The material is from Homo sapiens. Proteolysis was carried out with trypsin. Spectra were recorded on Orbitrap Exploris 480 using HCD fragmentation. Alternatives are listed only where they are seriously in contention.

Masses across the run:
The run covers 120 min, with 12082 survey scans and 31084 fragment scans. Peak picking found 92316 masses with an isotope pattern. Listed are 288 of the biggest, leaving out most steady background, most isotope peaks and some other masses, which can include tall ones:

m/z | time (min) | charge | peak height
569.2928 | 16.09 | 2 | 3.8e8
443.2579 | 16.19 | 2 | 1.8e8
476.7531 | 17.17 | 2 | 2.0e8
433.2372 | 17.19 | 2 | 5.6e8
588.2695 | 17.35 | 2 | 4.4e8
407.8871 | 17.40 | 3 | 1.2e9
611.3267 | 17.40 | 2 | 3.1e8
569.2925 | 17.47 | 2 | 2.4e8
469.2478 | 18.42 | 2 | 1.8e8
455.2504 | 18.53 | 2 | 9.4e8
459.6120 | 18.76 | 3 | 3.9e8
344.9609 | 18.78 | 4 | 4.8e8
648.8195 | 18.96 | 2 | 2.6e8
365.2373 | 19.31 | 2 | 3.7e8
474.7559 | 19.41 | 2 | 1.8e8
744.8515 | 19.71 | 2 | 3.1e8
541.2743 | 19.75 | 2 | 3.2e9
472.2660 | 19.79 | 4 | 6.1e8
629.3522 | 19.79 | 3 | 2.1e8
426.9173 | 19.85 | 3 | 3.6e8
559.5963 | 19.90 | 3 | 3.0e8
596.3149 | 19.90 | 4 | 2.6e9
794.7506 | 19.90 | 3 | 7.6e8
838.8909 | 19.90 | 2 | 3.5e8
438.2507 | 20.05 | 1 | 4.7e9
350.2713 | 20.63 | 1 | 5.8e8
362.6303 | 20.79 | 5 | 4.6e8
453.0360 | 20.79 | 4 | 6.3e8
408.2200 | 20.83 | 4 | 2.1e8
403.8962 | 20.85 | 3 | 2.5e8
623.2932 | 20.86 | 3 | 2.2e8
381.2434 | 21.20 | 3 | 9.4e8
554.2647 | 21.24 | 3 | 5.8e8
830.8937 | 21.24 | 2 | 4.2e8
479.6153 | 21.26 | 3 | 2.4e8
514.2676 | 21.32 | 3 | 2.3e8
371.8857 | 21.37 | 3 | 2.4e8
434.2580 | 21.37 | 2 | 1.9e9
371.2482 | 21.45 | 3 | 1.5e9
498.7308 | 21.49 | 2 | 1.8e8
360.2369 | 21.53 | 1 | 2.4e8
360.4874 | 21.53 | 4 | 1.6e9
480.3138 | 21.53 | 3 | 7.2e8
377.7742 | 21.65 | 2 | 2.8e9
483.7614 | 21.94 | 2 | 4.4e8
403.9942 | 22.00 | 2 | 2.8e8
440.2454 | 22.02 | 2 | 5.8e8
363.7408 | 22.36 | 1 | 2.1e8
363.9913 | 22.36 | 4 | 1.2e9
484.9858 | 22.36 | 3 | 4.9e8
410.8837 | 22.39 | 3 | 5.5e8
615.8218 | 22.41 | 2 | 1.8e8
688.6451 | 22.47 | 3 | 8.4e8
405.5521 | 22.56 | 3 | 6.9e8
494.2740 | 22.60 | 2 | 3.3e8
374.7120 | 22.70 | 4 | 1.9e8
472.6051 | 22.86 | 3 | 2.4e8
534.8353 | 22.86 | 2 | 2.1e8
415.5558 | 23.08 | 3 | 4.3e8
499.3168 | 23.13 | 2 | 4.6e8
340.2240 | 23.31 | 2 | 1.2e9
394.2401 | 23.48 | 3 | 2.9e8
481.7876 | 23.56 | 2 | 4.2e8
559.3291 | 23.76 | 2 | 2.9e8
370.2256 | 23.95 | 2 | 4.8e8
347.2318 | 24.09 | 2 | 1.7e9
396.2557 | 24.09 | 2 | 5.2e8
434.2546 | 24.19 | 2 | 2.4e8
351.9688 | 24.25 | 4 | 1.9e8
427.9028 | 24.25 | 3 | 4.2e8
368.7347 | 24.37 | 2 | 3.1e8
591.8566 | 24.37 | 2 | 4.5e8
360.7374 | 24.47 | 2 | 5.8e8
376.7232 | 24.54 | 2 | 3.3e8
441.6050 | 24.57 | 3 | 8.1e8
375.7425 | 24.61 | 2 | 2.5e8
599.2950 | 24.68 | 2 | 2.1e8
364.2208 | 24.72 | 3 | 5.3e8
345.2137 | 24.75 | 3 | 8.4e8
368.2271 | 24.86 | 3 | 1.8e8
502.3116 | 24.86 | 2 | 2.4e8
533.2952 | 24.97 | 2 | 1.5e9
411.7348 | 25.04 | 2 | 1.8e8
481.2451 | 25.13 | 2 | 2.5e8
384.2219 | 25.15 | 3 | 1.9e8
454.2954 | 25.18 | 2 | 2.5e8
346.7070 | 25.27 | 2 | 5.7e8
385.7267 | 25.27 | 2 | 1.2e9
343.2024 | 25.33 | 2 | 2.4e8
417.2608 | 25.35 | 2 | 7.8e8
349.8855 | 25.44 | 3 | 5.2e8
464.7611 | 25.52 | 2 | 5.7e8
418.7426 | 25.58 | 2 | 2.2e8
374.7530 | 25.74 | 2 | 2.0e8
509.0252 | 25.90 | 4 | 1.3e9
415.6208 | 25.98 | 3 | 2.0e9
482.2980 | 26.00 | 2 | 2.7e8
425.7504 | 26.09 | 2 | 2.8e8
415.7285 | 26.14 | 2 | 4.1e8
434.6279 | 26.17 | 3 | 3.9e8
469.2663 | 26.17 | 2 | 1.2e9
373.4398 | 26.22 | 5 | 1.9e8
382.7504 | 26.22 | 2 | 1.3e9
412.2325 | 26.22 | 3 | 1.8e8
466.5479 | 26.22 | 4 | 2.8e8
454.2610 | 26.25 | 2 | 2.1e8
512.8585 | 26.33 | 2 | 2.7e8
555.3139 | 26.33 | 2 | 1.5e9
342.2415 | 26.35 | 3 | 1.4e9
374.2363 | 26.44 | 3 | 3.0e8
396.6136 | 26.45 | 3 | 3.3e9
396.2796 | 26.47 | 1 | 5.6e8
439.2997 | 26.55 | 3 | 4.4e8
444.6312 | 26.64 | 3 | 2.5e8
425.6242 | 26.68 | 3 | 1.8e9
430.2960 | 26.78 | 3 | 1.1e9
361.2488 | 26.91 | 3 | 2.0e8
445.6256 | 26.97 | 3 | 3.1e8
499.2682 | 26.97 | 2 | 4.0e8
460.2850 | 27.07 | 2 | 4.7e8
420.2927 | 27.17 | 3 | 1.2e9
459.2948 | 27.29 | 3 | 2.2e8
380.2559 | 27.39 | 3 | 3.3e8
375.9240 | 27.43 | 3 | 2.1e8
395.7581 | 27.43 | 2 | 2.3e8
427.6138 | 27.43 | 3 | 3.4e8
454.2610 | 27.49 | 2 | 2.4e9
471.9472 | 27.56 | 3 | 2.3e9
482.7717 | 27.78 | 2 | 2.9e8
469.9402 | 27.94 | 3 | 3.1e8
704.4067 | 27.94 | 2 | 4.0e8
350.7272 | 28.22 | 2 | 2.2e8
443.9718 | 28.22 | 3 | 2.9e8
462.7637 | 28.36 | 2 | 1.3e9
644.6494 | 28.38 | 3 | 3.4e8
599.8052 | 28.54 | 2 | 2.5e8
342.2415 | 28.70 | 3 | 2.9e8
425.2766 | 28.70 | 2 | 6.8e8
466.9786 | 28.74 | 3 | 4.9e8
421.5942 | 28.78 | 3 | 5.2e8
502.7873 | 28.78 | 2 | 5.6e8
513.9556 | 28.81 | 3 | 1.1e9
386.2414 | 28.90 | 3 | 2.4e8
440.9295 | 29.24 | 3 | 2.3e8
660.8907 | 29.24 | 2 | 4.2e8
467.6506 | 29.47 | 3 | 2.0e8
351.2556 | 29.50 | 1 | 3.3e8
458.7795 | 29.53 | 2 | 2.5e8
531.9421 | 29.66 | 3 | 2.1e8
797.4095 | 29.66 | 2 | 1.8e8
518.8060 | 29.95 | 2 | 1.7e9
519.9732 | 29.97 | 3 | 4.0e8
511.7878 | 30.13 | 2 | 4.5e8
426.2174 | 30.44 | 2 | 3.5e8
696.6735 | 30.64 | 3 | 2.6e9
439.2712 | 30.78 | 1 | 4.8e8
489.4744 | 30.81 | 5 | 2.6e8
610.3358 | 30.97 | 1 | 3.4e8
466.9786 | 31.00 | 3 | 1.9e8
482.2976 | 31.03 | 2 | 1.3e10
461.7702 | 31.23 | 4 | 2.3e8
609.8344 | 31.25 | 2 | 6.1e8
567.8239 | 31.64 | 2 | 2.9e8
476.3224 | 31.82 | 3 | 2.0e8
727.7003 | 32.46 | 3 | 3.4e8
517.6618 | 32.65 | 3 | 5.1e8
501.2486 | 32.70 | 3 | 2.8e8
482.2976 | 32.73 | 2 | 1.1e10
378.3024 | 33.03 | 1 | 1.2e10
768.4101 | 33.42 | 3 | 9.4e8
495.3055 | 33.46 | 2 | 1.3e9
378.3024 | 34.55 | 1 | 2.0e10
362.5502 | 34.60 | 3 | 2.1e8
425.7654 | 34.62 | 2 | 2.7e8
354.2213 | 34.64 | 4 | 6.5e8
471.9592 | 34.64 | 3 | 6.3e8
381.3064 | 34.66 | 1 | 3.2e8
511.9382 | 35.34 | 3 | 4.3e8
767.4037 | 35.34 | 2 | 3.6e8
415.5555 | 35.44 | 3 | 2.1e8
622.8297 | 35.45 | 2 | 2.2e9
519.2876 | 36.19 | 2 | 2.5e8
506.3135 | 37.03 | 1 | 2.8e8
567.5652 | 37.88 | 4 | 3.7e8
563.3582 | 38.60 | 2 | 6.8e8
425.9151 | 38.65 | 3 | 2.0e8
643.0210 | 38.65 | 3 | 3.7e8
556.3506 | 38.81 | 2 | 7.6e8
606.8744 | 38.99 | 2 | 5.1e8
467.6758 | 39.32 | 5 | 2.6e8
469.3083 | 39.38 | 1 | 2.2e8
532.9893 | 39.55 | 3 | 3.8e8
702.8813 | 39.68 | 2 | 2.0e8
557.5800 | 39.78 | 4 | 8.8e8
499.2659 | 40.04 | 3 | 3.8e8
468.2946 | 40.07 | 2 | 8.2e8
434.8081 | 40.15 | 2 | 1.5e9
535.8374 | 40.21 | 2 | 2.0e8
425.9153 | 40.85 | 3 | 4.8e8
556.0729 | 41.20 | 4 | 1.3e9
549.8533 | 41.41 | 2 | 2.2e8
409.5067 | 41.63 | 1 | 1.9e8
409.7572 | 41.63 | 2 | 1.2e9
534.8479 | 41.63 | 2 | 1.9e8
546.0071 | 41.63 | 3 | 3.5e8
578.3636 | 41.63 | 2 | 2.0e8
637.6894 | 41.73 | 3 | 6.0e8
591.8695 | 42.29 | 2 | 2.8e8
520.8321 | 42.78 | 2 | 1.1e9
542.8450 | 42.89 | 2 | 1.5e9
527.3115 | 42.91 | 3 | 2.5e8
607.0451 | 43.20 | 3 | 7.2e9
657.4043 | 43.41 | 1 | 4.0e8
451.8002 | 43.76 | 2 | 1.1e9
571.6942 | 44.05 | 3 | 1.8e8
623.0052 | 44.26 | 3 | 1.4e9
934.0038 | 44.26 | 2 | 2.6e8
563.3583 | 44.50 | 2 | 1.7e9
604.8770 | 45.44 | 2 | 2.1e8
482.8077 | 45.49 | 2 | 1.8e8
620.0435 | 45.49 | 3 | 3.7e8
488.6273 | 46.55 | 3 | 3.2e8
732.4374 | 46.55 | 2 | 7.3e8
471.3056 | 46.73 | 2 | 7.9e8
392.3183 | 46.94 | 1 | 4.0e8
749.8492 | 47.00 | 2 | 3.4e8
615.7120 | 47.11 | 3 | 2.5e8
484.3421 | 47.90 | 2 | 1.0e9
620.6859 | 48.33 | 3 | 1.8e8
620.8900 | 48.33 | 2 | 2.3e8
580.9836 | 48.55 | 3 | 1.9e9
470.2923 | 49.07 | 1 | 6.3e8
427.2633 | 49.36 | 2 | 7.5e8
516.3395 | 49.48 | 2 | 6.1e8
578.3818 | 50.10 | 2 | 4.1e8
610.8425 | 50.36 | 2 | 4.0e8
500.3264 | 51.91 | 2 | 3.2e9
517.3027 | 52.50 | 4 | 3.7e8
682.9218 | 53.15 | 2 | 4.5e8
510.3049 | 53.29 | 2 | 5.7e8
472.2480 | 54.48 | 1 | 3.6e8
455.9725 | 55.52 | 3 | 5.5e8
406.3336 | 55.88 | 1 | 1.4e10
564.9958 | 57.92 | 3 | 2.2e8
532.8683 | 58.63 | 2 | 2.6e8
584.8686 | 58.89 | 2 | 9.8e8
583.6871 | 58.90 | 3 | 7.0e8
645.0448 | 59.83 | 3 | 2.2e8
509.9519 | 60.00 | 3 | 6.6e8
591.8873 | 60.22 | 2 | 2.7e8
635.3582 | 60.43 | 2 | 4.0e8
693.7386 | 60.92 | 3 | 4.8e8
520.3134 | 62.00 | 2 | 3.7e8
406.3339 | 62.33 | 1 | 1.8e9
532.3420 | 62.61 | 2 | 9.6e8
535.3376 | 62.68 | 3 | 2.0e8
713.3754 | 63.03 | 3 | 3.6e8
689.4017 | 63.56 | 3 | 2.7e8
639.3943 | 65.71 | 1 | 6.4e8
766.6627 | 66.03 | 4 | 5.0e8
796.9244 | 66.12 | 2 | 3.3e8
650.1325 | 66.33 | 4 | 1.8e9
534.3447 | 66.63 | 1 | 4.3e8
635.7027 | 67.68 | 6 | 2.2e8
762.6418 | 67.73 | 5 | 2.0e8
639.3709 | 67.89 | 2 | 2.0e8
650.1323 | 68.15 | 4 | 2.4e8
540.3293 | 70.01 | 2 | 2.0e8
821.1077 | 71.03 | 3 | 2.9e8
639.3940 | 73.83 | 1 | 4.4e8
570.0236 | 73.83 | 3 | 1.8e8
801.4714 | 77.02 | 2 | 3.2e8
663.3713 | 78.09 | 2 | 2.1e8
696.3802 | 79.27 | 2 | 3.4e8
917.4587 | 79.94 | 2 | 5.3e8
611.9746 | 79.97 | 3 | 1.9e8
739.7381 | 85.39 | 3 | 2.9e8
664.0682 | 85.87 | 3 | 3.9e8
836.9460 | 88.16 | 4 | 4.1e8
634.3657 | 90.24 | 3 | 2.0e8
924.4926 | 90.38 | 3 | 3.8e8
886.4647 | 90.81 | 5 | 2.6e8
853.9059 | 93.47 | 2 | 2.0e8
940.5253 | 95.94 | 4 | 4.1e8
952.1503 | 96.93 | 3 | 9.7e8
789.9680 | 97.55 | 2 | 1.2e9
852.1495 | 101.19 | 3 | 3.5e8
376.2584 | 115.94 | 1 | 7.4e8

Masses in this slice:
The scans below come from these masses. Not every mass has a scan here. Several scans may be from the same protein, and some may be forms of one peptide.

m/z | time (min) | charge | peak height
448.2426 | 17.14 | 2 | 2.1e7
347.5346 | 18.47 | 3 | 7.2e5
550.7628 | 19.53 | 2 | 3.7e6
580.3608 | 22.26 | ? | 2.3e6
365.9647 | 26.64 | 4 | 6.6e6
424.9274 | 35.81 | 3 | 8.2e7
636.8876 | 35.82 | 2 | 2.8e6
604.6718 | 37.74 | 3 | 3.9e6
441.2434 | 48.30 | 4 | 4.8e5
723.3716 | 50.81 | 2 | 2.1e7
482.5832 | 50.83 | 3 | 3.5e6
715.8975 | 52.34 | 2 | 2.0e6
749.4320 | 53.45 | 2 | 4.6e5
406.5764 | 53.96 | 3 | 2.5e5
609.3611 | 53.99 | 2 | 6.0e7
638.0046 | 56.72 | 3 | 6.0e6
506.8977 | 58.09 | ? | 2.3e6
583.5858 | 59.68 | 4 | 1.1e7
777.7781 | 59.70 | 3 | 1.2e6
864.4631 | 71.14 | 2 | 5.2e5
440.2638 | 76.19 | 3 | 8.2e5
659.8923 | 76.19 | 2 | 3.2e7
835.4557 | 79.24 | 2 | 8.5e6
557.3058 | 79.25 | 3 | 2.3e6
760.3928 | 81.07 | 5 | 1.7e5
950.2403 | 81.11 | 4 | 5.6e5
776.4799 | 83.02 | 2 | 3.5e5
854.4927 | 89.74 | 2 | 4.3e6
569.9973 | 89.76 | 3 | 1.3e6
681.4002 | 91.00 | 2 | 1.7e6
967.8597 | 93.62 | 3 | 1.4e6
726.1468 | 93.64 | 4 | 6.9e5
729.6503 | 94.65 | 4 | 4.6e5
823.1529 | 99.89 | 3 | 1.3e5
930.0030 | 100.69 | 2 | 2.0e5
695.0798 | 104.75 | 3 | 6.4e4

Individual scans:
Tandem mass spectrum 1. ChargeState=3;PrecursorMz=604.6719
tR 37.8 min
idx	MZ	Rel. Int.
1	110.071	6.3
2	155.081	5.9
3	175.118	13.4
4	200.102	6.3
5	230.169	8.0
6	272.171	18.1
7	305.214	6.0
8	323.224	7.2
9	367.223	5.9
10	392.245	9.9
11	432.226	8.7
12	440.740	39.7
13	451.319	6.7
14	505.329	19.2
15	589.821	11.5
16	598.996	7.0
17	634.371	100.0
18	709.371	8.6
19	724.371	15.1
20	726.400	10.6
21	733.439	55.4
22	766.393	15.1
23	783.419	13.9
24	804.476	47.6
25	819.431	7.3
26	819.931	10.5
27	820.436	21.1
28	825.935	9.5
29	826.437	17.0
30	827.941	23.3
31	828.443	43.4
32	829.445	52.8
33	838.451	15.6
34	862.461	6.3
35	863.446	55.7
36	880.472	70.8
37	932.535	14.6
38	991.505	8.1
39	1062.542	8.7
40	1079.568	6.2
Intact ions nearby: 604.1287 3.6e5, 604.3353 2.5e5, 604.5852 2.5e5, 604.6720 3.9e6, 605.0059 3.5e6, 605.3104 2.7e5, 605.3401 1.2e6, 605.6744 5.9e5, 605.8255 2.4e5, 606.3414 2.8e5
Match: [+304.2071]-SLEVAQPGPSNRPR - confident
Source protein: Basement membrane-specific heparan sulfate proteoglycan core protein (HSPG2, P98160)
Labelled peaks: 175.118 y1 | 272.171 y2 | 726.400 y6 | 783.419 y7 | 880.472 y8 | 440.740 y8 2+ | 1079.568 y10 | 589.821 y11 2+ | 392.245 b1 | 505.329 b2 | 634.371 b3 | 733.439 b4 | 804.476 b5 | 932.535 b6 | 709.371 y6-NH3 | 766.393 y7-NH3 | 862.461 y8-H2O | 863.446 y8-NH3 | 432.226 y8-NH3 2+ | 991.505 y9-NH3 | 1062.542 y10-NH3 | 598.996 parent-NH3 3+ | 155.081 int. PG | 200.102 int. AQ | 305.214 cleaved tag

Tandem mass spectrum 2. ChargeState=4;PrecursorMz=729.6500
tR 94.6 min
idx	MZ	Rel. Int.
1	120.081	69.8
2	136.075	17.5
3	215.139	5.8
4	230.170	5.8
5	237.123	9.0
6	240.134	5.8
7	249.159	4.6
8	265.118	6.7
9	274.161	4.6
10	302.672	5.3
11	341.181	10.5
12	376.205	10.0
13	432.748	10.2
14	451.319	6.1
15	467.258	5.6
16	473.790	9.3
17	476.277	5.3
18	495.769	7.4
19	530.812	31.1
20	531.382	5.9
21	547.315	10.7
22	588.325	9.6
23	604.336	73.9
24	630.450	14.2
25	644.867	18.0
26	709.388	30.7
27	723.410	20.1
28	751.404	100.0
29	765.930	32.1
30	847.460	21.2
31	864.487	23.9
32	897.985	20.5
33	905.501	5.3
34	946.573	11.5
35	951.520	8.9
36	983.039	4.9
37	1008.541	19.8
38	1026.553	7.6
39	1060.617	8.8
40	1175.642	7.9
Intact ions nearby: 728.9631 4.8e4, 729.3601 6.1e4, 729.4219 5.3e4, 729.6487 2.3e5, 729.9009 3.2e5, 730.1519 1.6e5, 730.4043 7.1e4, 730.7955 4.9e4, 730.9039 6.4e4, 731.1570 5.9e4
Match: unidentified

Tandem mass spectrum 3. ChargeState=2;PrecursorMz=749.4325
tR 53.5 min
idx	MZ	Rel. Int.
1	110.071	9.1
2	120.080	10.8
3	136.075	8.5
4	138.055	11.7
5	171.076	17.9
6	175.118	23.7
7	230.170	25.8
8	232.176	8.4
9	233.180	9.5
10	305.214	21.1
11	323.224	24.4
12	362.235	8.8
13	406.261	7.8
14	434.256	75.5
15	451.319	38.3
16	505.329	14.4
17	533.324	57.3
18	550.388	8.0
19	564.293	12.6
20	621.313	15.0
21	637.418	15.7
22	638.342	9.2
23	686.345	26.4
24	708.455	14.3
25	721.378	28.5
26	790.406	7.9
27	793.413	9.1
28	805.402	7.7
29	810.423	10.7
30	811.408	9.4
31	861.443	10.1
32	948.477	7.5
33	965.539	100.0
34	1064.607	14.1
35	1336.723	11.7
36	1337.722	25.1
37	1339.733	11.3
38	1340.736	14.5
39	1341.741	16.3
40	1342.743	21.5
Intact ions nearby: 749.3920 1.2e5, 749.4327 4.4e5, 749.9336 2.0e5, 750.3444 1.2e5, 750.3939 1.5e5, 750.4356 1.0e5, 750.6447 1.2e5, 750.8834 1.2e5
Match: [+304.2071]-EVPC[+57.0215]ASVK[+304.2071] - confident
Source protein: Complement component C7 (C7, P10643)
Labelled peaks: 451.319 y1 | 550.388 y2 | 637.418 y3 | 708.455 y4 | 965.539 y6 | 1064.607 y7 | 434.256 b1 | 533.324 b2 | 790.406 b4 | 861.443 b5 | 948.477 b6 | 406.261 a1 | 505.329 a2 | 305.214 cleaved tag

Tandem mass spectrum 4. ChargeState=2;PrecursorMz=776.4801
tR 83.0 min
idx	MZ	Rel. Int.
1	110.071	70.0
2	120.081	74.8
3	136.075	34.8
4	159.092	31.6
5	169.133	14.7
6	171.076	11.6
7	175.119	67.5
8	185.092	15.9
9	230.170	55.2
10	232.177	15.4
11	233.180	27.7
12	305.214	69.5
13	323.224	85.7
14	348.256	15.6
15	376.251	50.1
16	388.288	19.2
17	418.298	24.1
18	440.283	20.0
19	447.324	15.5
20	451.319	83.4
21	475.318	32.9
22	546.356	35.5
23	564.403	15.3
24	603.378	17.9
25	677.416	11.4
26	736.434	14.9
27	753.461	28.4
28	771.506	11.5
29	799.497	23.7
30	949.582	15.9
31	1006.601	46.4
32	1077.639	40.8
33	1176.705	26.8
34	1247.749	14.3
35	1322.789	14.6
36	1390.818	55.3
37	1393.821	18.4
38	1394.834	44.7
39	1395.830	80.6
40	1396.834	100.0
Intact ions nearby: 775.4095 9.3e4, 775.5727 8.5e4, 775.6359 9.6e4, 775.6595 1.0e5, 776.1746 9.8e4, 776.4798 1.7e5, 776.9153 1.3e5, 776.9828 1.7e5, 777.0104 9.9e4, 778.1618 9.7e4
Match: [+304.2071]-AVAGPVPSPLALR - confident
Source protein: Growth/differentiation factor 7 (GDF7, Q7Z4P5)
Labelled peaks: 175.119 y1 | 753.461 y7 | 949.582 y9 | 1006.601 y10 | 1077.639 y11 | 1176.705 y12 | 376.251 b1 | 475.318 b2 | 546.356 b3 | 603.378 b4 | 799.497 b6 | 736.434 y7-NH3 | 348.256 a1 | 447.324 a2 | 771.506 a6 | 305.214 cleaved tag

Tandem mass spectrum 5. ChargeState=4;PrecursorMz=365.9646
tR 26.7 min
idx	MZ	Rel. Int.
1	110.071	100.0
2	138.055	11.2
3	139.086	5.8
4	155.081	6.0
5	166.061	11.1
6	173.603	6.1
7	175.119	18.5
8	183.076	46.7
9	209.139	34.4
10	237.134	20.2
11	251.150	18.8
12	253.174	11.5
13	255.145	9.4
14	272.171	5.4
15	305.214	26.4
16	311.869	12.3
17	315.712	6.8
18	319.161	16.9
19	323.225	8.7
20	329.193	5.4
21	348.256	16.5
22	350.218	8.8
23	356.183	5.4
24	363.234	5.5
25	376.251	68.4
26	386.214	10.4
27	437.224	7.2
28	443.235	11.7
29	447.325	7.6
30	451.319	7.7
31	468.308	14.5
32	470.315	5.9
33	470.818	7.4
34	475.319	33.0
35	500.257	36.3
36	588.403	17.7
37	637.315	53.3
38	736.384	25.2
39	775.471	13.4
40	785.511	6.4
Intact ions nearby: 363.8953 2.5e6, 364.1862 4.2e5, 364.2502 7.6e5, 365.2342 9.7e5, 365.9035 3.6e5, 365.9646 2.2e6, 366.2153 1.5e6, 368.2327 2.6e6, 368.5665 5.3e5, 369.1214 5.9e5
Match: [+304.2071]-AVLHVHGGGGPR - confident
Source protein: Basement membrane-specific heparan sulfate proteoglycan core protein (HSPG2, P98160)
Labelled peaks: 175.119 y1 | 272.171 y2 | 329.193 y3 | 386.214 y4 | 443.235 y5 | 500.257 y6 | 637.315 y7 | 319.161 y7 2+ | 736.384 y8 | 437.224 y9 2+ | 376.251 b1 | 475.319 b2 | 588.403 b3 | 363.234 b4 2+ | 255.145 y2-NH3 | 348.256 a1 | 447.325 a2 | 155.081 int. GP | 209.139 int. HV-CO | 237.134 int. HV | 251.150 int. LH | 350.218 int. VLH | 110.071 H immonium | 305.214 cleaved tag

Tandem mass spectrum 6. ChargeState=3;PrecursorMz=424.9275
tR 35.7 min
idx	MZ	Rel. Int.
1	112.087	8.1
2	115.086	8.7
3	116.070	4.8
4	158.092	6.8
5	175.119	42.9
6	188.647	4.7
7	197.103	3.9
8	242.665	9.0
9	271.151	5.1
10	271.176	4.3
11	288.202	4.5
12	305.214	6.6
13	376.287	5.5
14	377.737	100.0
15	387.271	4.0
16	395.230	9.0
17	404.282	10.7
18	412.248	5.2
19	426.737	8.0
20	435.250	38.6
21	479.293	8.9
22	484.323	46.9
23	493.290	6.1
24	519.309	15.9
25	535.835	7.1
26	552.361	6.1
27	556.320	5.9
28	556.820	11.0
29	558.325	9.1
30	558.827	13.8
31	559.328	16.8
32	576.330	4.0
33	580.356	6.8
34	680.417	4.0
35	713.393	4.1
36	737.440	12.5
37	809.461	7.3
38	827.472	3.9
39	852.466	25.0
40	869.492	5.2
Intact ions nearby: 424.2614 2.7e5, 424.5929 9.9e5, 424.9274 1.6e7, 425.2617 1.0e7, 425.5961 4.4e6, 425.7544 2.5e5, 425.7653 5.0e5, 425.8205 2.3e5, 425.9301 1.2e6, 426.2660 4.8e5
Match: [+304.2071]-VN[+0.9840]GGRPVLR - confident
Source protein: Basement membrane-specific heparan sulfate proteoglycan core protein (HSPG2, P98160)
Labelled peaks: 175.119 y1 | 288.202 y2 | 387.271 y3 | 484.323 y4 | 242.665 y4 2+ | 377.737 y7 2+ | 869.492 y8 | 435.250 y8 2+ | 404.282 b1 | 519.309 b2 | 576.330 b3 | 395.230 b5 2+ | 493.290 b7 2+ | 158.092 y1-NH3 | 271.176 y2-NH3 | 680.417 y6-NH3 | 737.440 y7-NH3 | 852.466 y8-NH3 | 426.737 y8-NH3 2+ | 558.325 b3-H2O | 376.287 a1 | 271.151 int. GGR | 112.087 R-NH3 immonium | 305.214 cleaved tag

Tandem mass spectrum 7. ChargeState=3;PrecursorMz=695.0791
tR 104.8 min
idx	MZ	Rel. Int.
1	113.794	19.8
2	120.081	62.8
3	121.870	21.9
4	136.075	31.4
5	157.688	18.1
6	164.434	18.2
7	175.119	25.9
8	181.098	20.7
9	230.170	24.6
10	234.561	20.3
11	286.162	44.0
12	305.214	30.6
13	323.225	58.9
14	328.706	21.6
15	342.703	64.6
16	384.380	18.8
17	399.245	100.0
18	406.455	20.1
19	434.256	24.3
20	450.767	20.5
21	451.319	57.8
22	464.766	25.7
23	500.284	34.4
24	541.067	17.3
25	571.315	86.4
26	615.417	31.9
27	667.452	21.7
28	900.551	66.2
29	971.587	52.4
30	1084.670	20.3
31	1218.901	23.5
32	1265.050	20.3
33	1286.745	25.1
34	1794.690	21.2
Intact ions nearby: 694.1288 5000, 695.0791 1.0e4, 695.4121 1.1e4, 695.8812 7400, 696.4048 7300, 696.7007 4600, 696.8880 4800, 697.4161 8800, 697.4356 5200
Match: [+304.2071]-EHLLMALAGIDTLLIR - confident
Source protein: Basement membrane-specific heparan sulfate proteoglycan core protein (HSPG2, P98160)
Labelled peaks: 175.119 y1 | 615.417 y5 | 900.551 y8 | 971.587 y9 | 1084.670 y10 | 1286.745 y12 | 434.256 b1 | 571.315 b2 | 286.162 b2 2+ | 342.703 b3 2+ | 399.245 b4 2+ | 464.766 b5 2+ | 500.284 b6 2+ | 305.214 cleaved tag

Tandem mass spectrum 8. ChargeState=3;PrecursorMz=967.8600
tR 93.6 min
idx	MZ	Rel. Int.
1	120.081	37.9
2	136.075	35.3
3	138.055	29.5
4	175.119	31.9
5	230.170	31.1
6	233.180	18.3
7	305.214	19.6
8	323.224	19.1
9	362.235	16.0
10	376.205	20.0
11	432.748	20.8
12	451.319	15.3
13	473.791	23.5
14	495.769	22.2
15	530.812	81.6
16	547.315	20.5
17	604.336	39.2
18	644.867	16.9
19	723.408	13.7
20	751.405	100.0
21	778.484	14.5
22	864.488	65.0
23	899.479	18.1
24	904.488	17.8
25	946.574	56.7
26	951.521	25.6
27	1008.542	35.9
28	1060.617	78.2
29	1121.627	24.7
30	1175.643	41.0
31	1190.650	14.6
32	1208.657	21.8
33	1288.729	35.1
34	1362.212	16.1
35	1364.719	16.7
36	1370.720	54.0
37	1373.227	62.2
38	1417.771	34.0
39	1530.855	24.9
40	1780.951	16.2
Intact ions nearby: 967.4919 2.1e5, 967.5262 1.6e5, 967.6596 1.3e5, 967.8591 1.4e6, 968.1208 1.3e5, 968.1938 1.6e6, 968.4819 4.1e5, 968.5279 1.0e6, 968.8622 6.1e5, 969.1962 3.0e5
Match: [+304.2071]-GGGAGFISGLSYLELDNPAGNK[+304.2071]R - confident
Source protein: Complement component C7 (C7, P10643)
Labelled peaks: 175.119 y1 | 778.484 y4 | 946.574 y6 | 473.791 y6 2+ | 1060.617 y7 | 530.812 y7 2+ | 1175.643 y8 | 1288.729 y9 | 644.867 y9 2+ | 1417.771 y10 | 1530.855 y11 | 1780.951 y13 | 362.235 b1 | 547.315 b4 | 604.336 b5 | 751.405 b6 | 864.488 b7 | 951.521 b8 | 1008.542 b9 | 1121.627 b10 | 1208.657 b11 | 1190.650 b11-H2O | 723.408 a6 | 120.081 F immonium | 136.075 Y immonium | 305.214 cleaved tag

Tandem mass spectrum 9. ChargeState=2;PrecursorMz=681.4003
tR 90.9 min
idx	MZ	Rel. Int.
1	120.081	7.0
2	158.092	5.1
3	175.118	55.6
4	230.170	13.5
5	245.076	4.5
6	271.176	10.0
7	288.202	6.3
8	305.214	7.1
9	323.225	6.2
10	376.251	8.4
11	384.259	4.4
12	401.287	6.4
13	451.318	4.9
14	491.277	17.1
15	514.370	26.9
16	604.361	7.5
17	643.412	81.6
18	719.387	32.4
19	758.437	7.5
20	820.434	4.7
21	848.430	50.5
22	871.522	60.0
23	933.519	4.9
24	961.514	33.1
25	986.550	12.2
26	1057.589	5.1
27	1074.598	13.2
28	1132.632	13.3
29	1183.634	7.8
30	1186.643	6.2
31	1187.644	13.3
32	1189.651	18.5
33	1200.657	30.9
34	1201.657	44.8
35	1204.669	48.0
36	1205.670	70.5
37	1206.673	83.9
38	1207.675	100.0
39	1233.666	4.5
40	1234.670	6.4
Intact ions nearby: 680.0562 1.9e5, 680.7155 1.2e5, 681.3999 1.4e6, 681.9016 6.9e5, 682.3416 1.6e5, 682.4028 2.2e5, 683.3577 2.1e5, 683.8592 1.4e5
Match: [+304.2071]-ADLDELLIR - confident
Source protein: Basement membrane-specific heparan sulfate proteoglycan core protein (HSPG2, P98160)
Labelled peaks: 175.118 y1 | 288.202 y2 | 401.287 y3 | 514.370 y4 | 643.412 y5 | 758.437 y6 | 871.522 y7 | 986.550 y8 | 376.251 b1 | 491.277 b2 | 604.361 b3 | 719.387 b4 | 848.430 b5 | 961.514 b6 | 1074.598 b7 | 158.092 y1-NH3 | 271.176 y2-NH3 | 384.259 y3-NH3 | 820.434 a5 | 933.519 a6 | 245.076 int. DE | 305.214 cleaved tag

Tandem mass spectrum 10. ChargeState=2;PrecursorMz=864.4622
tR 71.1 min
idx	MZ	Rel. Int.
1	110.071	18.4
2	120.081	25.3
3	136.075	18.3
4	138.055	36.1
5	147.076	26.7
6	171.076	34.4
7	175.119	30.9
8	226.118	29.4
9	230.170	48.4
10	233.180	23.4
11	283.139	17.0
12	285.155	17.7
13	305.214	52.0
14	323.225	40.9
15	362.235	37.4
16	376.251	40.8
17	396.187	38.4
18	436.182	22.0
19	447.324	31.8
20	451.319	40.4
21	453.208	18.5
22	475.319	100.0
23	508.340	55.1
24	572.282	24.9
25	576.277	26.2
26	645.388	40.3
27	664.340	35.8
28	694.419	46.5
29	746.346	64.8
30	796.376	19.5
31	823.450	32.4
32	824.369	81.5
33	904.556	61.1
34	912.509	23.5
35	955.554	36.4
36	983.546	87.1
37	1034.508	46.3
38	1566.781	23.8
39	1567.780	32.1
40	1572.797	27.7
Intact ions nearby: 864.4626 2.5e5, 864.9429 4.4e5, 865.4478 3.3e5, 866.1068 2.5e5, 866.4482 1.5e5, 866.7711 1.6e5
Match: [+304.2071]-AC[+57.0215]GAC[+57.0215]PLWGK[+304.2071] - confident
Source protein: Complement component C7 (C7, P10643)
Labelled peaks: 451.319 y1 | 508.340 y2 | 694.419 y3 | 904.556 y5 | 376.251 b1 | 664.340 b4 | 824.369 b5 | 1034.508 b7 | 796.376 a5 | 305.214 cleaved tag

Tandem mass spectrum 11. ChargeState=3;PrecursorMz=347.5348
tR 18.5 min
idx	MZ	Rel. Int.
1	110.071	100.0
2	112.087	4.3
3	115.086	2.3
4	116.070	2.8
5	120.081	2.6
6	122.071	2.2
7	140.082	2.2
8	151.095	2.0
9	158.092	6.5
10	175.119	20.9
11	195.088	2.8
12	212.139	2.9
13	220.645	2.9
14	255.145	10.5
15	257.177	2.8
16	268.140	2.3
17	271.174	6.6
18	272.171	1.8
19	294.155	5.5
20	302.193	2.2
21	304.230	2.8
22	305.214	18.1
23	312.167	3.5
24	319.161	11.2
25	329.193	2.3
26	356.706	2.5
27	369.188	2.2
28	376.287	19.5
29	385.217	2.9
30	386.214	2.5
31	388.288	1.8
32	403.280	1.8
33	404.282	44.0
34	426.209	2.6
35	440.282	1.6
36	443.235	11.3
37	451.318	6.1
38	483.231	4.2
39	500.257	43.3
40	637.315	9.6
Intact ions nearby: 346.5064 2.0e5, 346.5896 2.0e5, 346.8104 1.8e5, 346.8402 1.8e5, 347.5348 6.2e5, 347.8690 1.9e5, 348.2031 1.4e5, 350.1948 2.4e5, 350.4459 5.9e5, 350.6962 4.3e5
Against scan 5, the neutral mass is about 420.25 Da lighter. The peaks in common include scan 5's y1, y2, y3, y4, y5, y6, y7 and y7 2+.
Match: [+304.2071]-VHGGGGPR - confident
Source protein: Basement membrane-specific heparan sulfate proteoglycan core protein (HSPG2, P98160)
Labelled peaks: 175.119 y1 | 272.171 y2 | 329.193 y3 | 386.214 y4 | 443.235 y5 | 500.257 y6 | 637.315 y7 | 319.161 y7 2+ | 404.282 b1 | 271.174 b2 2+ | 356.706 b5 2+ | 385.217 b6 2+ | 158.092 y1-NH3 | 255.145 y2-NH3 | 312.167 y3-NH3 | 369.188 y4-NH3 | 426.209 y5-NH3 | 483.231 y6-NH3 | 376.287 a1 | 195.088 int. HG | 110.071 H immonium | 112.087 R-NH3 immonium | 305.214 cleaved tag

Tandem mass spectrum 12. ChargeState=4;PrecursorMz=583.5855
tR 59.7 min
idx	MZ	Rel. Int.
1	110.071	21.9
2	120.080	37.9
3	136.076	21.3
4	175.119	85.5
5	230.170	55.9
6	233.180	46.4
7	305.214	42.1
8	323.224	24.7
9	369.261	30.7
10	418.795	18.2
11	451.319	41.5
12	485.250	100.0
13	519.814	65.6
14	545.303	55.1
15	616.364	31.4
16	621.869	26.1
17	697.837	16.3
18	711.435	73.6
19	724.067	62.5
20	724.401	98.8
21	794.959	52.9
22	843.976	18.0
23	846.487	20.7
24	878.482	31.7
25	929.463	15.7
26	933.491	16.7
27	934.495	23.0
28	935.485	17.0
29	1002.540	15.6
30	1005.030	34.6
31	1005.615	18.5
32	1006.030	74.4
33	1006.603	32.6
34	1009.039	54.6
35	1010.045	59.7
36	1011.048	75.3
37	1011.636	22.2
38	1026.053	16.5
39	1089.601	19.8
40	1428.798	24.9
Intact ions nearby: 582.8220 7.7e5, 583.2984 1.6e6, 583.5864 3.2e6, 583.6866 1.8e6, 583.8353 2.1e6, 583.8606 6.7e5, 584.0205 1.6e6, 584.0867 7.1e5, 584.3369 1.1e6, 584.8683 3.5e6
Match: [+304.2071]-K[+304.2071]VFSGDGK[+304.2071]DFYR - fairly confident
Source protein: Complement component C7 (C7, P10643)
Labelled peaks: 175.119 y1 | 485.250 y3 | 1089.601 y6 | 545.303 y6 2+ | 369.261 b1 2+ | 418.795 b2 2+ | 621.869 b6 2+ | 616.364 b9 3+ | 120.080 F immonium | 136.076 Y immonium | 305.214 cleaved tag

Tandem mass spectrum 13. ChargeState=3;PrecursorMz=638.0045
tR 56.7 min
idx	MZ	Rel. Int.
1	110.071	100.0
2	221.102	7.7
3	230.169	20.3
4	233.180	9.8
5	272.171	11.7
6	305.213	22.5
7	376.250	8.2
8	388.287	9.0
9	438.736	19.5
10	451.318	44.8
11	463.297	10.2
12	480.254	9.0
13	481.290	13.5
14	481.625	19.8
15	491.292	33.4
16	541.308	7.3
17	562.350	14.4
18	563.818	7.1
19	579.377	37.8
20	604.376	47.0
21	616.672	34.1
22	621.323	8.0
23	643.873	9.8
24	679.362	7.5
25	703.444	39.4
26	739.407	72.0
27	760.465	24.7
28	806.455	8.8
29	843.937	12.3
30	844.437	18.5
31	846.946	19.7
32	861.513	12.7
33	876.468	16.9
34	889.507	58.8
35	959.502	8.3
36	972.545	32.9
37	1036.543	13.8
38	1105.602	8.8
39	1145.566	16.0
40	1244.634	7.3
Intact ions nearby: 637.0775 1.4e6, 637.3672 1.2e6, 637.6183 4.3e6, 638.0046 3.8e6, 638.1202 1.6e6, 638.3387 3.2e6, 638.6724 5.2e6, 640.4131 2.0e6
Match: [+304.2071]-WLVGEM[+15.9949]HC[+57.0215]QK[+304.2071] - confident
Source protein: Complement component C7 (C7, P10643)
Labelled peaks: 451.318 y1 | 579.377 y2 | 739.407 y3 | 876.468 y4 | 438.736 y4 2+ | 491.292 b1 | 604.376 b2 | 703.444 b3 | 760.465 b4 | 889.507 b5 | 1036.543 b6 | 562.350 y2-NH3 | 959.502 y5-CH4SO | 1145.566 y7-CH4SO | 1244.634 y8-CH4SO | 972.545 b6-CH4SO | 463.297 a1 | 861.513 a5 | 616.672 parent-CH4SO 3+ | 110.071 H immonium | 305.213 cleaved tag

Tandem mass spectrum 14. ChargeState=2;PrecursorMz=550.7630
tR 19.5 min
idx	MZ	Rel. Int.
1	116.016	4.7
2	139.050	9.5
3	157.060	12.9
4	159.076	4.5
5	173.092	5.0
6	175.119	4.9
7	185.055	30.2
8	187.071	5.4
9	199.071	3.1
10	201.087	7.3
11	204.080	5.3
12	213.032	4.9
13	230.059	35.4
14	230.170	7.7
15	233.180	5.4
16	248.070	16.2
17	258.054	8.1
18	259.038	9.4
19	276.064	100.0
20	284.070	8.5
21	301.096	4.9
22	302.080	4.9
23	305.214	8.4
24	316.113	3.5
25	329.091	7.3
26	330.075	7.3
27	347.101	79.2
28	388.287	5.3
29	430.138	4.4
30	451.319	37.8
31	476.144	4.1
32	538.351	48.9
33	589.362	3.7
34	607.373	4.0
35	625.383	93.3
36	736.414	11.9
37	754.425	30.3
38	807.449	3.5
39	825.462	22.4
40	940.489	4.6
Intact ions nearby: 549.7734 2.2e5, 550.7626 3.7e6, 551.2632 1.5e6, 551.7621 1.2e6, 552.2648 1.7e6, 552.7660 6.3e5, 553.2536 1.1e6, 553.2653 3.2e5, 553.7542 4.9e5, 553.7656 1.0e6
Match: C[+57.0215]DAESSK[+304.2071] - confident
Source protein: Complement component C7 (C7, P10643)
Labelled peaks: 451.319 y1 | 538.351 y2 | 625.383 y3 | 754.425 y4 | 825.462 y5 | 940.489 y6 | 276.064 b2 | 347.101 b3 | 476.144 b4 | 607.373 y3-H2O | 736.414 y4-H2O | 807.449 y5-H2O | 258.054 b2-H2O | 329.091 b3-H2O | 248.070 a2 | 159.076 int. DA-CO | 173.092 int. AE-CO | 187.071 int. DA | 201.087 int. AE | 316.113 int. DAE | 305.214 cleaved tag

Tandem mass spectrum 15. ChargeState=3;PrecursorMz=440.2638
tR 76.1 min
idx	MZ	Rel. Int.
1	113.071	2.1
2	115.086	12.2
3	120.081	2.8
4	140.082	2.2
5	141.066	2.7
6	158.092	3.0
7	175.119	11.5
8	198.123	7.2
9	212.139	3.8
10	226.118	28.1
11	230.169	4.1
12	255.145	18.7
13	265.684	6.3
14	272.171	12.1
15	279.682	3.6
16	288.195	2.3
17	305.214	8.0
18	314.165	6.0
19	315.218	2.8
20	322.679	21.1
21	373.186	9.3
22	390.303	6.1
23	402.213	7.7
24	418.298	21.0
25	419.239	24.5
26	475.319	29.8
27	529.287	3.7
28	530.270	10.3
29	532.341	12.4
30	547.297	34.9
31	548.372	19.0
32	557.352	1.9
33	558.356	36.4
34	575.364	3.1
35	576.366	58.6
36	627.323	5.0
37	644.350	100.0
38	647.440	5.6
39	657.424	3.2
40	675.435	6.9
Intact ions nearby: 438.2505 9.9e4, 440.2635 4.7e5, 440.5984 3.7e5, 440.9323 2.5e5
Match: [+304.2071]-LGTVPQFPR - confident
Source protein: Basement membrane-specific heparan sulfate proteoglycan core protein (HSPG2, P98160)
Labelled peaks: 175.119 y1 | 272.171 y2 | 419.239 y3 | 547.297 y4 | 644.350 y5 | 322.679 y5 2+ | 418.298 b1 | 475.319 b2 | 576.366 b3 | 675.435 b4 | 158.092 y1-NH3 | 255.145 y2-NH3 | 402.213 y3-NH3 | 529.287 y4-H2O | 530.270 y4-NH3 | 627.323 y5-NH3 | 314.165 y5-NH3 2+ | 558.356 b3-H2O | 657.424 b4-H2O | 390.303 a1 | 548.372 a3 | 647.440 a4 | 198.123 int. PQ-CO | 226.118 int. PQ | 373.186 int. PQF | 120.081 F immonium | 305.214 cleaved tag

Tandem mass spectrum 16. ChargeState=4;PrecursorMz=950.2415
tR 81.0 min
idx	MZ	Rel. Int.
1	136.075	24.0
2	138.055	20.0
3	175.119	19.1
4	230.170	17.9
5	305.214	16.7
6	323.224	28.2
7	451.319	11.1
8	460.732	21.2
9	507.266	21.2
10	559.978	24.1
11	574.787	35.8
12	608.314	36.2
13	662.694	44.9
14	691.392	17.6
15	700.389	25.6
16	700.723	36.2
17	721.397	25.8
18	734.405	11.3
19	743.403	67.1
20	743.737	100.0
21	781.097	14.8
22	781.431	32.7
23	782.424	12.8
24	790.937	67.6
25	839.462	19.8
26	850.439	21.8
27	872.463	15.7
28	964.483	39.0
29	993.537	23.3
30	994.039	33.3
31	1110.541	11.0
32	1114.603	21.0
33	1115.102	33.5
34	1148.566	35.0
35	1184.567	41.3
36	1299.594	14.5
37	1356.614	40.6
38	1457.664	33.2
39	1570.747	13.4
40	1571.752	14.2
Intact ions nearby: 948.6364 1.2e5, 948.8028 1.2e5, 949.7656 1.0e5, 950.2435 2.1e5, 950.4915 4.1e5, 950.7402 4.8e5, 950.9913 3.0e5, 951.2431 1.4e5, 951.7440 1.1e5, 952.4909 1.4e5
Match: [+304.2071]-RPSC[+57.0215]DIDK[+304.2071]PPPNIELTGN[+0.9840]GYNELTGQFR - confident
Source protein: Complement component C7 (C7, P10643)
Labelled peaks: 175.119 y1 | 507.266 y4 | 608.314 y5 | 721.397 y6 | 850.439 y7 | 964.483 y8 | 1184.567 y10 | 1299.594 y11 | 1356.614 y12 | 1457.664 y13 | 1570.747 y14 | 460.732 b5 2+ | 1148.566 b7 | 574.787 b7 2+ | 790.937 b8 2+ | 839.462 b9 2+ | 559.978 b9 3+ | 993.537 b12 2+ | 662.694 b12 3+ | 700.389 b13 3+ | 1114.603 b14 2+ | 743.403 b14 3+ | 781.097 b15 3+ | 782.424 b8-NH3 2+ | 136.075 Y immonium | 305.214 cleaved tag | 700.723 b13 3+ M+1 | 743.737 b14 3+ M+1 | 781.431 b15 3+ M+1 | 994.039 b12 2+ M+1 | 1115.102 b14 2+ M+1 | 1571.752 y14 M+1

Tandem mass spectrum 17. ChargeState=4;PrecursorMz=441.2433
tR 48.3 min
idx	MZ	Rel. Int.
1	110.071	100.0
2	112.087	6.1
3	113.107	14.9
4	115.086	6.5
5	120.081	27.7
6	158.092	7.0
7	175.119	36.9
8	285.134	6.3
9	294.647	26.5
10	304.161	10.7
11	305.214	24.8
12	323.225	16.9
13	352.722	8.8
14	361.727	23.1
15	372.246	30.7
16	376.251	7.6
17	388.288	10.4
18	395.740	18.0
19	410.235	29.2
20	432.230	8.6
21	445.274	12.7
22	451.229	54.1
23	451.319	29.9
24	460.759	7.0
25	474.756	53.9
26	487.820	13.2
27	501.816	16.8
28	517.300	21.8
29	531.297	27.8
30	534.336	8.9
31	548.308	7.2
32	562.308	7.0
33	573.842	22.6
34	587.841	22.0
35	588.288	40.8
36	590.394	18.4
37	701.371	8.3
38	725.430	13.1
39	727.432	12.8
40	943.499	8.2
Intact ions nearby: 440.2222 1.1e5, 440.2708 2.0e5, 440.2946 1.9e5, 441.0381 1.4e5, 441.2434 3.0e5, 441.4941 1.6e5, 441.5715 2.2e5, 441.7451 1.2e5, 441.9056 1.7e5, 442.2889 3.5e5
Match: [+304.2071]-ATARN[+0.9840]ELLHFER - confident
Source protein: Basement membrane-specific heparan sulfate proteoglycan core protein (HSPG2, P98160)
Labelled peaks: 175.119 y1 | 304.161 y2 | 451.229 y3 | 588.288 y4 | 294.647 y4 2+ | 701.371 y5 | 943.499 y7 | 376.251 b1 | 352.722 b4 2+ | 410.235 b5 2+ | 474.756 b6 2+ | 531.297 b7 2+ | 587.841 b8 2+ | 158.092 y1-NH3 | 285.134 int. HF | 110.071 H immonium | 112.087 R-NH3 immonium | 120.081 F immonium | 305.214 cleaved tag

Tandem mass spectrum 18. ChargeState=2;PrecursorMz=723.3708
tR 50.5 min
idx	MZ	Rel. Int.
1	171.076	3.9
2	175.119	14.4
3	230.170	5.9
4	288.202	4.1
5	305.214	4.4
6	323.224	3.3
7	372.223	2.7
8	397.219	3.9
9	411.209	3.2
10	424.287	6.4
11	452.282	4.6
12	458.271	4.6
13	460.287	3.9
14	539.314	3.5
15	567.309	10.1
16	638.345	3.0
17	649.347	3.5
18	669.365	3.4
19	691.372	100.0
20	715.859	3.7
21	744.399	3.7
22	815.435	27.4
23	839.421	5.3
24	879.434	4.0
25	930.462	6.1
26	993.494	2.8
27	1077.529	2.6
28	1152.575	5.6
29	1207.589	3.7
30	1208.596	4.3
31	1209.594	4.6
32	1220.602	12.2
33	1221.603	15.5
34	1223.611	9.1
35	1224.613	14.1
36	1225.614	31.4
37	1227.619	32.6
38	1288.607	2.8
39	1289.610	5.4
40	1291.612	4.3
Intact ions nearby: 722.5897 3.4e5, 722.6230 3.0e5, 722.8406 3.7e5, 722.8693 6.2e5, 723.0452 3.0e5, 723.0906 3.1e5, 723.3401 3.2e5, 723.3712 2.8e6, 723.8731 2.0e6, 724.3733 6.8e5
Match: [+304.2071]-FDAGSGM[+15.9949]ATIR - confident
Source protein: Basement membrane-specific heparan sulfate proteoglycan core protein (HSPG2, P98160)
Labelled peaks: 175.119 y1 | 288.202 y2 | 460.287 y4 | 879.434 y9 | 452.282 b1 | 567.309 b2 | 638.345 b3 | 839.421 b6 | 372.223 y3-NH3 | 744.399 y8-CH4SO | 815.435 y9-CH4SO | 930.462 y10-CH4SO | 993.494 b8-CH4SO | 424.287 a1 | 539.314 a2 | 691.372 parent-CH4SO 2+ | 305.214 cleaved tag

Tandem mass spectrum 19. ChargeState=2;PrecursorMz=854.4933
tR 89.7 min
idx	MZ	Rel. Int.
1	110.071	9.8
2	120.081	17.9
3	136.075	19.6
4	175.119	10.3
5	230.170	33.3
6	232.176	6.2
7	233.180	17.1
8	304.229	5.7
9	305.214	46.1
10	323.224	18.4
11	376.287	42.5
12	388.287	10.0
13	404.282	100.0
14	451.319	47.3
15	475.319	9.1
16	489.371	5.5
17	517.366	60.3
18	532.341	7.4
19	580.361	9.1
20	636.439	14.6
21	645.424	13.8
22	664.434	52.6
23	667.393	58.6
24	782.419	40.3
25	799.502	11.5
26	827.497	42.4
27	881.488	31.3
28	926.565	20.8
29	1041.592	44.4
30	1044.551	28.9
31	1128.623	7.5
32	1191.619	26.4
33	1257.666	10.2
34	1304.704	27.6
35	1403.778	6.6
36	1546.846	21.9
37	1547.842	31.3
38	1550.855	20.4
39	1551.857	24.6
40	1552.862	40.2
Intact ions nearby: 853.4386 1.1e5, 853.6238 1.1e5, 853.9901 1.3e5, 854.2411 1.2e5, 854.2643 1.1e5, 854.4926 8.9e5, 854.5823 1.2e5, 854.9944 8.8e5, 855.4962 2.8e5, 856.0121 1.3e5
Match: [+304.2071]-VLFYVDSEK[+304.2071] - confident
Source protein: Complement component C7 (C7, P10643)
Labelled peaks: 451.319 y1 | 580.361 y2 | 667.393 y3 | 782.419 y4 | 881.488 y5 | 1044.551 y6 | 1191.619 y7 | 1304.704 y8 | 404.282 b1 | 517.366 b2 | 664.434 b3 | 827.497 b4 | 926.565 b5 | 1041.592 b6 | 1128.623 b7 | 1257.666 b8 | 376.287 a1 | 489.371 a2 | 636.439 a3 | 799.502 a4 | 120.081 F immonium | 136.075 Y immonium | 305.214 cleaved tag

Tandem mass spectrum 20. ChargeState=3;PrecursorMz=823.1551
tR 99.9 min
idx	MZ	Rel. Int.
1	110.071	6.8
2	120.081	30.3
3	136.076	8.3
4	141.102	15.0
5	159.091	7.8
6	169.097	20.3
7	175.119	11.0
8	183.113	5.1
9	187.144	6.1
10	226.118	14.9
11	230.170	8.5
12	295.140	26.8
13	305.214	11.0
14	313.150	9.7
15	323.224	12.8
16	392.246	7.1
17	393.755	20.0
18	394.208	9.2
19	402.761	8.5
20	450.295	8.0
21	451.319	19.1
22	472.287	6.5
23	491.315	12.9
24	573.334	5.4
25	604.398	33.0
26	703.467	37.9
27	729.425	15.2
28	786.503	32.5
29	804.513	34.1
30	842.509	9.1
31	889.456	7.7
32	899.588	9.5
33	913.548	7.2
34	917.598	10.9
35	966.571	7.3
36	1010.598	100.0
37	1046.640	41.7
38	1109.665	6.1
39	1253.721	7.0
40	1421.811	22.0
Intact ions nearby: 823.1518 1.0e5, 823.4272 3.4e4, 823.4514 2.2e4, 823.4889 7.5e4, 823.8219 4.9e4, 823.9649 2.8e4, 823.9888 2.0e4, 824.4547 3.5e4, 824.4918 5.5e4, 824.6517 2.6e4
Match: [+304.2071]-SVLVTIEPAGSVPALGVTPTVR - confident
Source protein: Basement membrane-specific heparan sulfate proteoglycan core protein (HSPG2, P98160)
Labelled peaks: 175.119 y1 | 472.287 y4 | 573.334 y5 | 729.425 y7 | 842.509 y8 | 913.548 y9 | 1010.598 y10 | 1109.665 y11 | 1253.721 y13 | 1421.811 y15 | 392.246 b1 | 491.315 b2 | 604.398 b3 | 703.467 b4 | 804.513 b5 | 917.598 b6 | 1046.640 b7 | 786.503 b5-H2O | 899.588 b6-H2O | 141.102 int. PA-CO | 169.097 int. PA | 226.118 int. PAG | 313.150 int. PAGS | 305.214 cleaved tag

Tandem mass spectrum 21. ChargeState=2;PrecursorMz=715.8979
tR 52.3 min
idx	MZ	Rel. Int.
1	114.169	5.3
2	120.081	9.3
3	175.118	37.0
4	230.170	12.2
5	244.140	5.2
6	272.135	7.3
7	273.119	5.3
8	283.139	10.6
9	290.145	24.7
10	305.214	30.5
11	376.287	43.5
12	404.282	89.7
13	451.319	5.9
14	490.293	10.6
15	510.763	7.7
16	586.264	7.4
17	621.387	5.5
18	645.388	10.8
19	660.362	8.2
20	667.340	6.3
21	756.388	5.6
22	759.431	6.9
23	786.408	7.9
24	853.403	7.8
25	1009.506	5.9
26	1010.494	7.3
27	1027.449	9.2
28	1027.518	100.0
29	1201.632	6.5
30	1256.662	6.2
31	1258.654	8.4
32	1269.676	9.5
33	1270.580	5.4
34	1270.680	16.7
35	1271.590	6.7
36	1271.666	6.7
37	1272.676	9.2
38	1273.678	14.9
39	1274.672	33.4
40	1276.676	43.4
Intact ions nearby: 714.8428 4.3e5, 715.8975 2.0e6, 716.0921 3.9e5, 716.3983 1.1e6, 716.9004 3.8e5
Match: [+304.2071]-VPGSPTNLAN[+0.9840]R - leaning
Source protein: Basement membrane-specific heparan sulfate proteoglycan core protein (HSPG2, P98160), if the peptide is right
Labelled peaks: 175.118 y1 | 290.145 y2 | 786.408 y7 | 1027.518 y10 | 404.282 b1 | 645.388 b4 | 272.135 y2-H2O | 273.119 y2-NH3 | 1009.506 y10-H2O | 1010.494 y10-NH3 | 376.287 a1 | 305.214 cleaved tag

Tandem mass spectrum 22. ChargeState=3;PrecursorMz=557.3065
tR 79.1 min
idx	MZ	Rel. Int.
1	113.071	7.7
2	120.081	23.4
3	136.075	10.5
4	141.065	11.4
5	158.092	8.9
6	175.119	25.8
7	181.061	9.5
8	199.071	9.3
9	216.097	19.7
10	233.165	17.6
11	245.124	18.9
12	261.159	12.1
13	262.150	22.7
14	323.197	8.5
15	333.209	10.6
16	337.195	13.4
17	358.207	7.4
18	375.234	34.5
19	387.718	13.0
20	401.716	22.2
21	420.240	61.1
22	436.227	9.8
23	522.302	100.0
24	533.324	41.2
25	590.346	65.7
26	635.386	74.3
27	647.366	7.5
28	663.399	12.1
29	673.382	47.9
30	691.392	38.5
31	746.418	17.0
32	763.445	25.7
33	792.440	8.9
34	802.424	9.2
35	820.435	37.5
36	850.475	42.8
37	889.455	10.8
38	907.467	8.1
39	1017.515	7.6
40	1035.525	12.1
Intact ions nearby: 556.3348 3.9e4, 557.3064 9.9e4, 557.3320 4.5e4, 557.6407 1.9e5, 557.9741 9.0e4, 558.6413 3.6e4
Match: [+304.2071]-DLGTESQIFISR - confident
Source protein: Rab GDP dissociation inhibitor beta (GDI2, P50395)
Labelled peaks: 175.119 y1 | 262.150 y2 | 375.234 y3 | 522.302 y4 | 635.386 y5 | 763.445 y6 | 850.475 y7 | 420.240 b1 | 533.324 b2 | 590.346 b3 | 691.392 b4 | 820.435 b5 | 907.467 b6 | 1035.525 b7 | 158.092 y1-NH3 | 245.124 y2-NH3 | 358.207 y3-NH3 | 746.418 y6-NH3 | 673.382 b4-H2O | 802.424 b5-H2O | 889.455 b6-H2O | 1017.515 b7-H2O | 663.399 a4 | 792.440 a5 | 216.097 int. SQ | 233.165 int. IF-CO | 261.159 int. IF | 120.081 F immonium

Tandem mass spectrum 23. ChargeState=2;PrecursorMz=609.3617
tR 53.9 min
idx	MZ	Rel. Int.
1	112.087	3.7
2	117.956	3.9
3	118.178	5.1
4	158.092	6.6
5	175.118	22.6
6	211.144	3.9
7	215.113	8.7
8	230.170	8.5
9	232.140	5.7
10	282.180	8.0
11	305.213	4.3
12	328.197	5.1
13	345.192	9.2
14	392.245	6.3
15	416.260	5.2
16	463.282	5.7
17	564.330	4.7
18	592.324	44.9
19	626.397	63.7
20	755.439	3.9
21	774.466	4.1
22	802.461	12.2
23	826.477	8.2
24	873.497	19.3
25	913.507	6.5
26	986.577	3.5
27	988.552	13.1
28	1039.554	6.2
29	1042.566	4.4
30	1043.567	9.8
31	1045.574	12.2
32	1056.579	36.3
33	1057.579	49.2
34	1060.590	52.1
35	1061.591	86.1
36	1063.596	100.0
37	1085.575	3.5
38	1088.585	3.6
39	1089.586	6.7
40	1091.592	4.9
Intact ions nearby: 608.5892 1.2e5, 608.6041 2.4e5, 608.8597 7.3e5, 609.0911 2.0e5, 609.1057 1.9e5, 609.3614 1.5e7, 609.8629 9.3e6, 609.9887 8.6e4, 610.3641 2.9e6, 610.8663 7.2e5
Match: [+304.2071]-SAEPLALGR - confident
Source protein: Basement membrane-specific heparan sulfate proteoglycan core protein (HSPG2, P98160)
Labelled peaks: 175.118 y1 | 232.140 y2 | 416.260 y4 | 626.397 y6 | 755.439 y7 | 826.477 y8 | 392.245 b1 | 463.282 b2 | 592.324 b3 | 802.461 b5 | 873.497 b6 | 986.577 b7 | 158.092 y1-NH3 | 215.113 y2-NH3 | 328.197 y3-NH3 | 564.330 a3 | 774.466 a5 | 282.180 int. PLA | 112.087 R-NH3 immonium | 305.213 cleaved tag

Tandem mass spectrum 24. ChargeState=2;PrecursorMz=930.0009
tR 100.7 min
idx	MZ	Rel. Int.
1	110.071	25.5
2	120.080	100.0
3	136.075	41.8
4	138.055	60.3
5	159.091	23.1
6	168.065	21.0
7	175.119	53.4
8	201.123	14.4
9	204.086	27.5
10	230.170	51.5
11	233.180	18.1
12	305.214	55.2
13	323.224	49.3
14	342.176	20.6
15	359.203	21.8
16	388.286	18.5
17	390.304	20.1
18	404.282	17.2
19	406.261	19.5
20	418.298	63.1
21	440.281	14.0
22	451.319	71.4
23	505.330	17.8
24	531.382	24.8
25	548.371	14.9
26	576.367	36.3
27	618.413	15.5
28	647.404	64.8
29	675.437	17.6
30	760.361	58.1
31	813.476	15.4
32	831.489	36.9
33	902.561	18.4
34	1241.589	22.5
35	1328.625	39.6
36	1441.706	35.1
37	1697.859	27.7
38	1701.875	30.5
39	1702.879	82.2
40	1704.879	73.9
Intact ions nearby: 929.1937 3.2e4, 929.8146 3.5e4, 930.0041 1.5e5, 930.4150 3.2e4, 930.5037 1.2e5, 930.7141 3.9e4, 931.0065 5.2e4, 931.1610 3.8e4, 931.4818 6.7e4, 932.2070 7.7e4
Match: [+304.2071]-LLSGPYFW[+31.9898]SLPSR - fairly confident
Source protein: Basement membrane-specific heparan sulfate proteoglycan core protein (HSPG2, P98160)
Labelled peaks: 175.119 y1 | 359.203 y3 | 1241.589 y10 | 1328.625 y11 | 1441.706 y12 | 418.298 b1 | 531.382 b2 | 618.413 b3 | 675.437 b4 | 342.176 y3-NH3 | 760.361 y6-NH3 | 390.304 a1 | 120.080 F immonium | 136.075 Y immonium | 159.091 W immonium | 305.214 cleaved tag

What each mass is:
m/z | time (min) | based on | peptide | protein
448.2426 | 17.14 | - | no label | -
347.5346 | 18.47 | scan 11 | [+304.2071]-VHGGGGPR | HSPG2
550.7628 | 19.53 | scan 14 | C[+57.0215]DAESSK[+304.2071] | C7
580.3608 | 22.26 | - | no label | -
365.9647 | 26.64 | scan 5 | [+304.2071]-AVLHVHGGGGPR | HSPG2
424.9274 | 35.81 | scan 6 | [+304.2071]-VN[+0.9840]GGRPVLR | HSPG2
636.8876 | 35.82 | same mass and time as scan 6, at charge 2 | [+304.2071]-VN[+0.9840]GGRPVLR | HSPG2
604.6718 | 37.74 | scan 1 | [+304.2071]-SLEVAQPGPSNRPR | HSPG2
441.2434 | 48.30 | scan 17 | [+304.2071]-ATARN[+0.9840]ELLHFER | HSPG2
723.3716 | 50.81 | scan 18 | [+304.2071]-FDAGSGM[+15.9949]ATIR | HSPG2
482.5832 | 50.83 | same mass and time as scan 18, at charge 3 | [+304.2071]-FDAGSGM[+15.9949]ATIR | HSPG2
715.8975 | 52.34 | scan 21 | [+304.2071]-VPGSPTNLAN[+0.9840]R (uncertain) | HSPG2, if the peptide is right
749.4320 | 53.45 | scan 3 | [+304.2071]-EVPC[+57.0215]ASVK[+304.2071] | C7
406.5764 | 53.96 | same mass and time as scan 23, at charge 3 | [+304.2071]-SAEPLALGR | HSPG2
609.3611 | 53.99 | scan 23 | [+304.2071]-SAEPLALGR | HSPG2
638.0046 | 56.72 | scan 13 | [+304.2071]-WLVGEM[+15.9949]HC[+57.0215]QK[+304.2071] | C7
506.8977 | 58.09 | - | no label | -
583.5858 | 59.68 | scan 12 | [+304.2071]-K[+304.2071]VFSGDGK[+304.2071]DFYR | C7
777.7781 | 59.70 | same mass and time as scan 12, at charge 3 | [+304.2071]-K[+304.2071]VFSGDGK[+304.2071]DFYR | C7
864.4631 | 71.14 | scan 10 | [+304.2071]-AC[+57.0215]GAC[+57.0215]PLWGK[+304.2071] | C7
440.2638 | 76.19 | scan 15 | [+304.2071]-LGTVPQFPR | HSPG2
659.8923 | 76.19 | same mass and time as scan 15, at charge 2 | [+304.2071]-LGTVPQFPR | HSPG2
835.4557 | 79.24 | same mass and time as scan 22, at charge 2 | [+304.2071]-DLGTESQIFISR | GDI2
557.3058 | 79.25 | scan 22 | [+304.2071]-DLGTESQIFISR | GDI2
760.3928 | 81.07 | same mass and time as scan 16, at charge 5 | [+304.2071]-RPSC[+57.0215]DIDK[+304.2071]PPPNIELTGN[+0.9840]GYNELTGQFR | C7
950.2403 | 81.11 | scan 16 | [+304.2071]-RPSC[+57.0215]DIDK[+304.2071]PPPNIELTGN[+0.9840]GYNELTGQFR | C7
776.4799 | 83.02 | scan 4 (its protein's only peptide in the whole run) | [+304.2071]-AVAGPVPSPLALR | GDF7 (rests on one peptide)
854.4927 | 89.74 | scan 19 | [+304.2071]-VLFYVDSEK[+304.2071] | C7
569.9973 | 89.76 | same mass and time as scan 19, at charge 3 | [+304.2071]-VLFYVDSEK[+304.2071] | C7
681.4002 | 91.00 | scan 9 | [+304.2071]-ADLDELLIR | HSPG2
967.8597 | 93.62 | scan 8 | [+304.2071]-GGGAGFISGLSYLELDNPAGNK[+304.2071]R | C7
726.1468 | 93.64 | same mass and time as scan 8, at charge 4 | [+304.2071]-GGGAGFISGLSYLELDNPAGNK[+304.2071]R | C7
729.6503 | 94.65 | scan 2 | no label | -
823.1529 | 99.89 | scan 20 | [+304.2071]-SVLVTIEPAGSVPALGVTPTVR | HSPG2
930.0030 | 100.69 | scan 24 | [+304.2071]-LLSGPYFW[+31.9898]SLPSR | HSPG2
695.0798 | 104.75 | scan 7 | [+304.2071]-EHLLMALAGIDTLLIR | HSPG2

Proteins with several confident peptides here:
- Scans 1, 5, 6, 7, 9, 11, 15, 17, 18, 20, 23 and 24: 12 peptides of Basement membrane-specific heparan sulfate proteoglycan core protein (HSPG2, P98160). These scans cover residues 189-197, 984-996, 1075-1090, 1486-1494, 1510-1523, 1946-1957, 2419-2440, 3343-3354, 3737-3747, 4004-4012 and 4029-4037 of its 4391 residues. Scan 21 may belong here too.
- Scans 3, 8, 10, 12, 13, 14, 16 and 19: 8 peptides of Complement component C7 (C7, P10643). These scans cover residues 125-152, 167-178, 315-323, 379-401, 430-437, 619-628 and 772-788 of its 843 residues.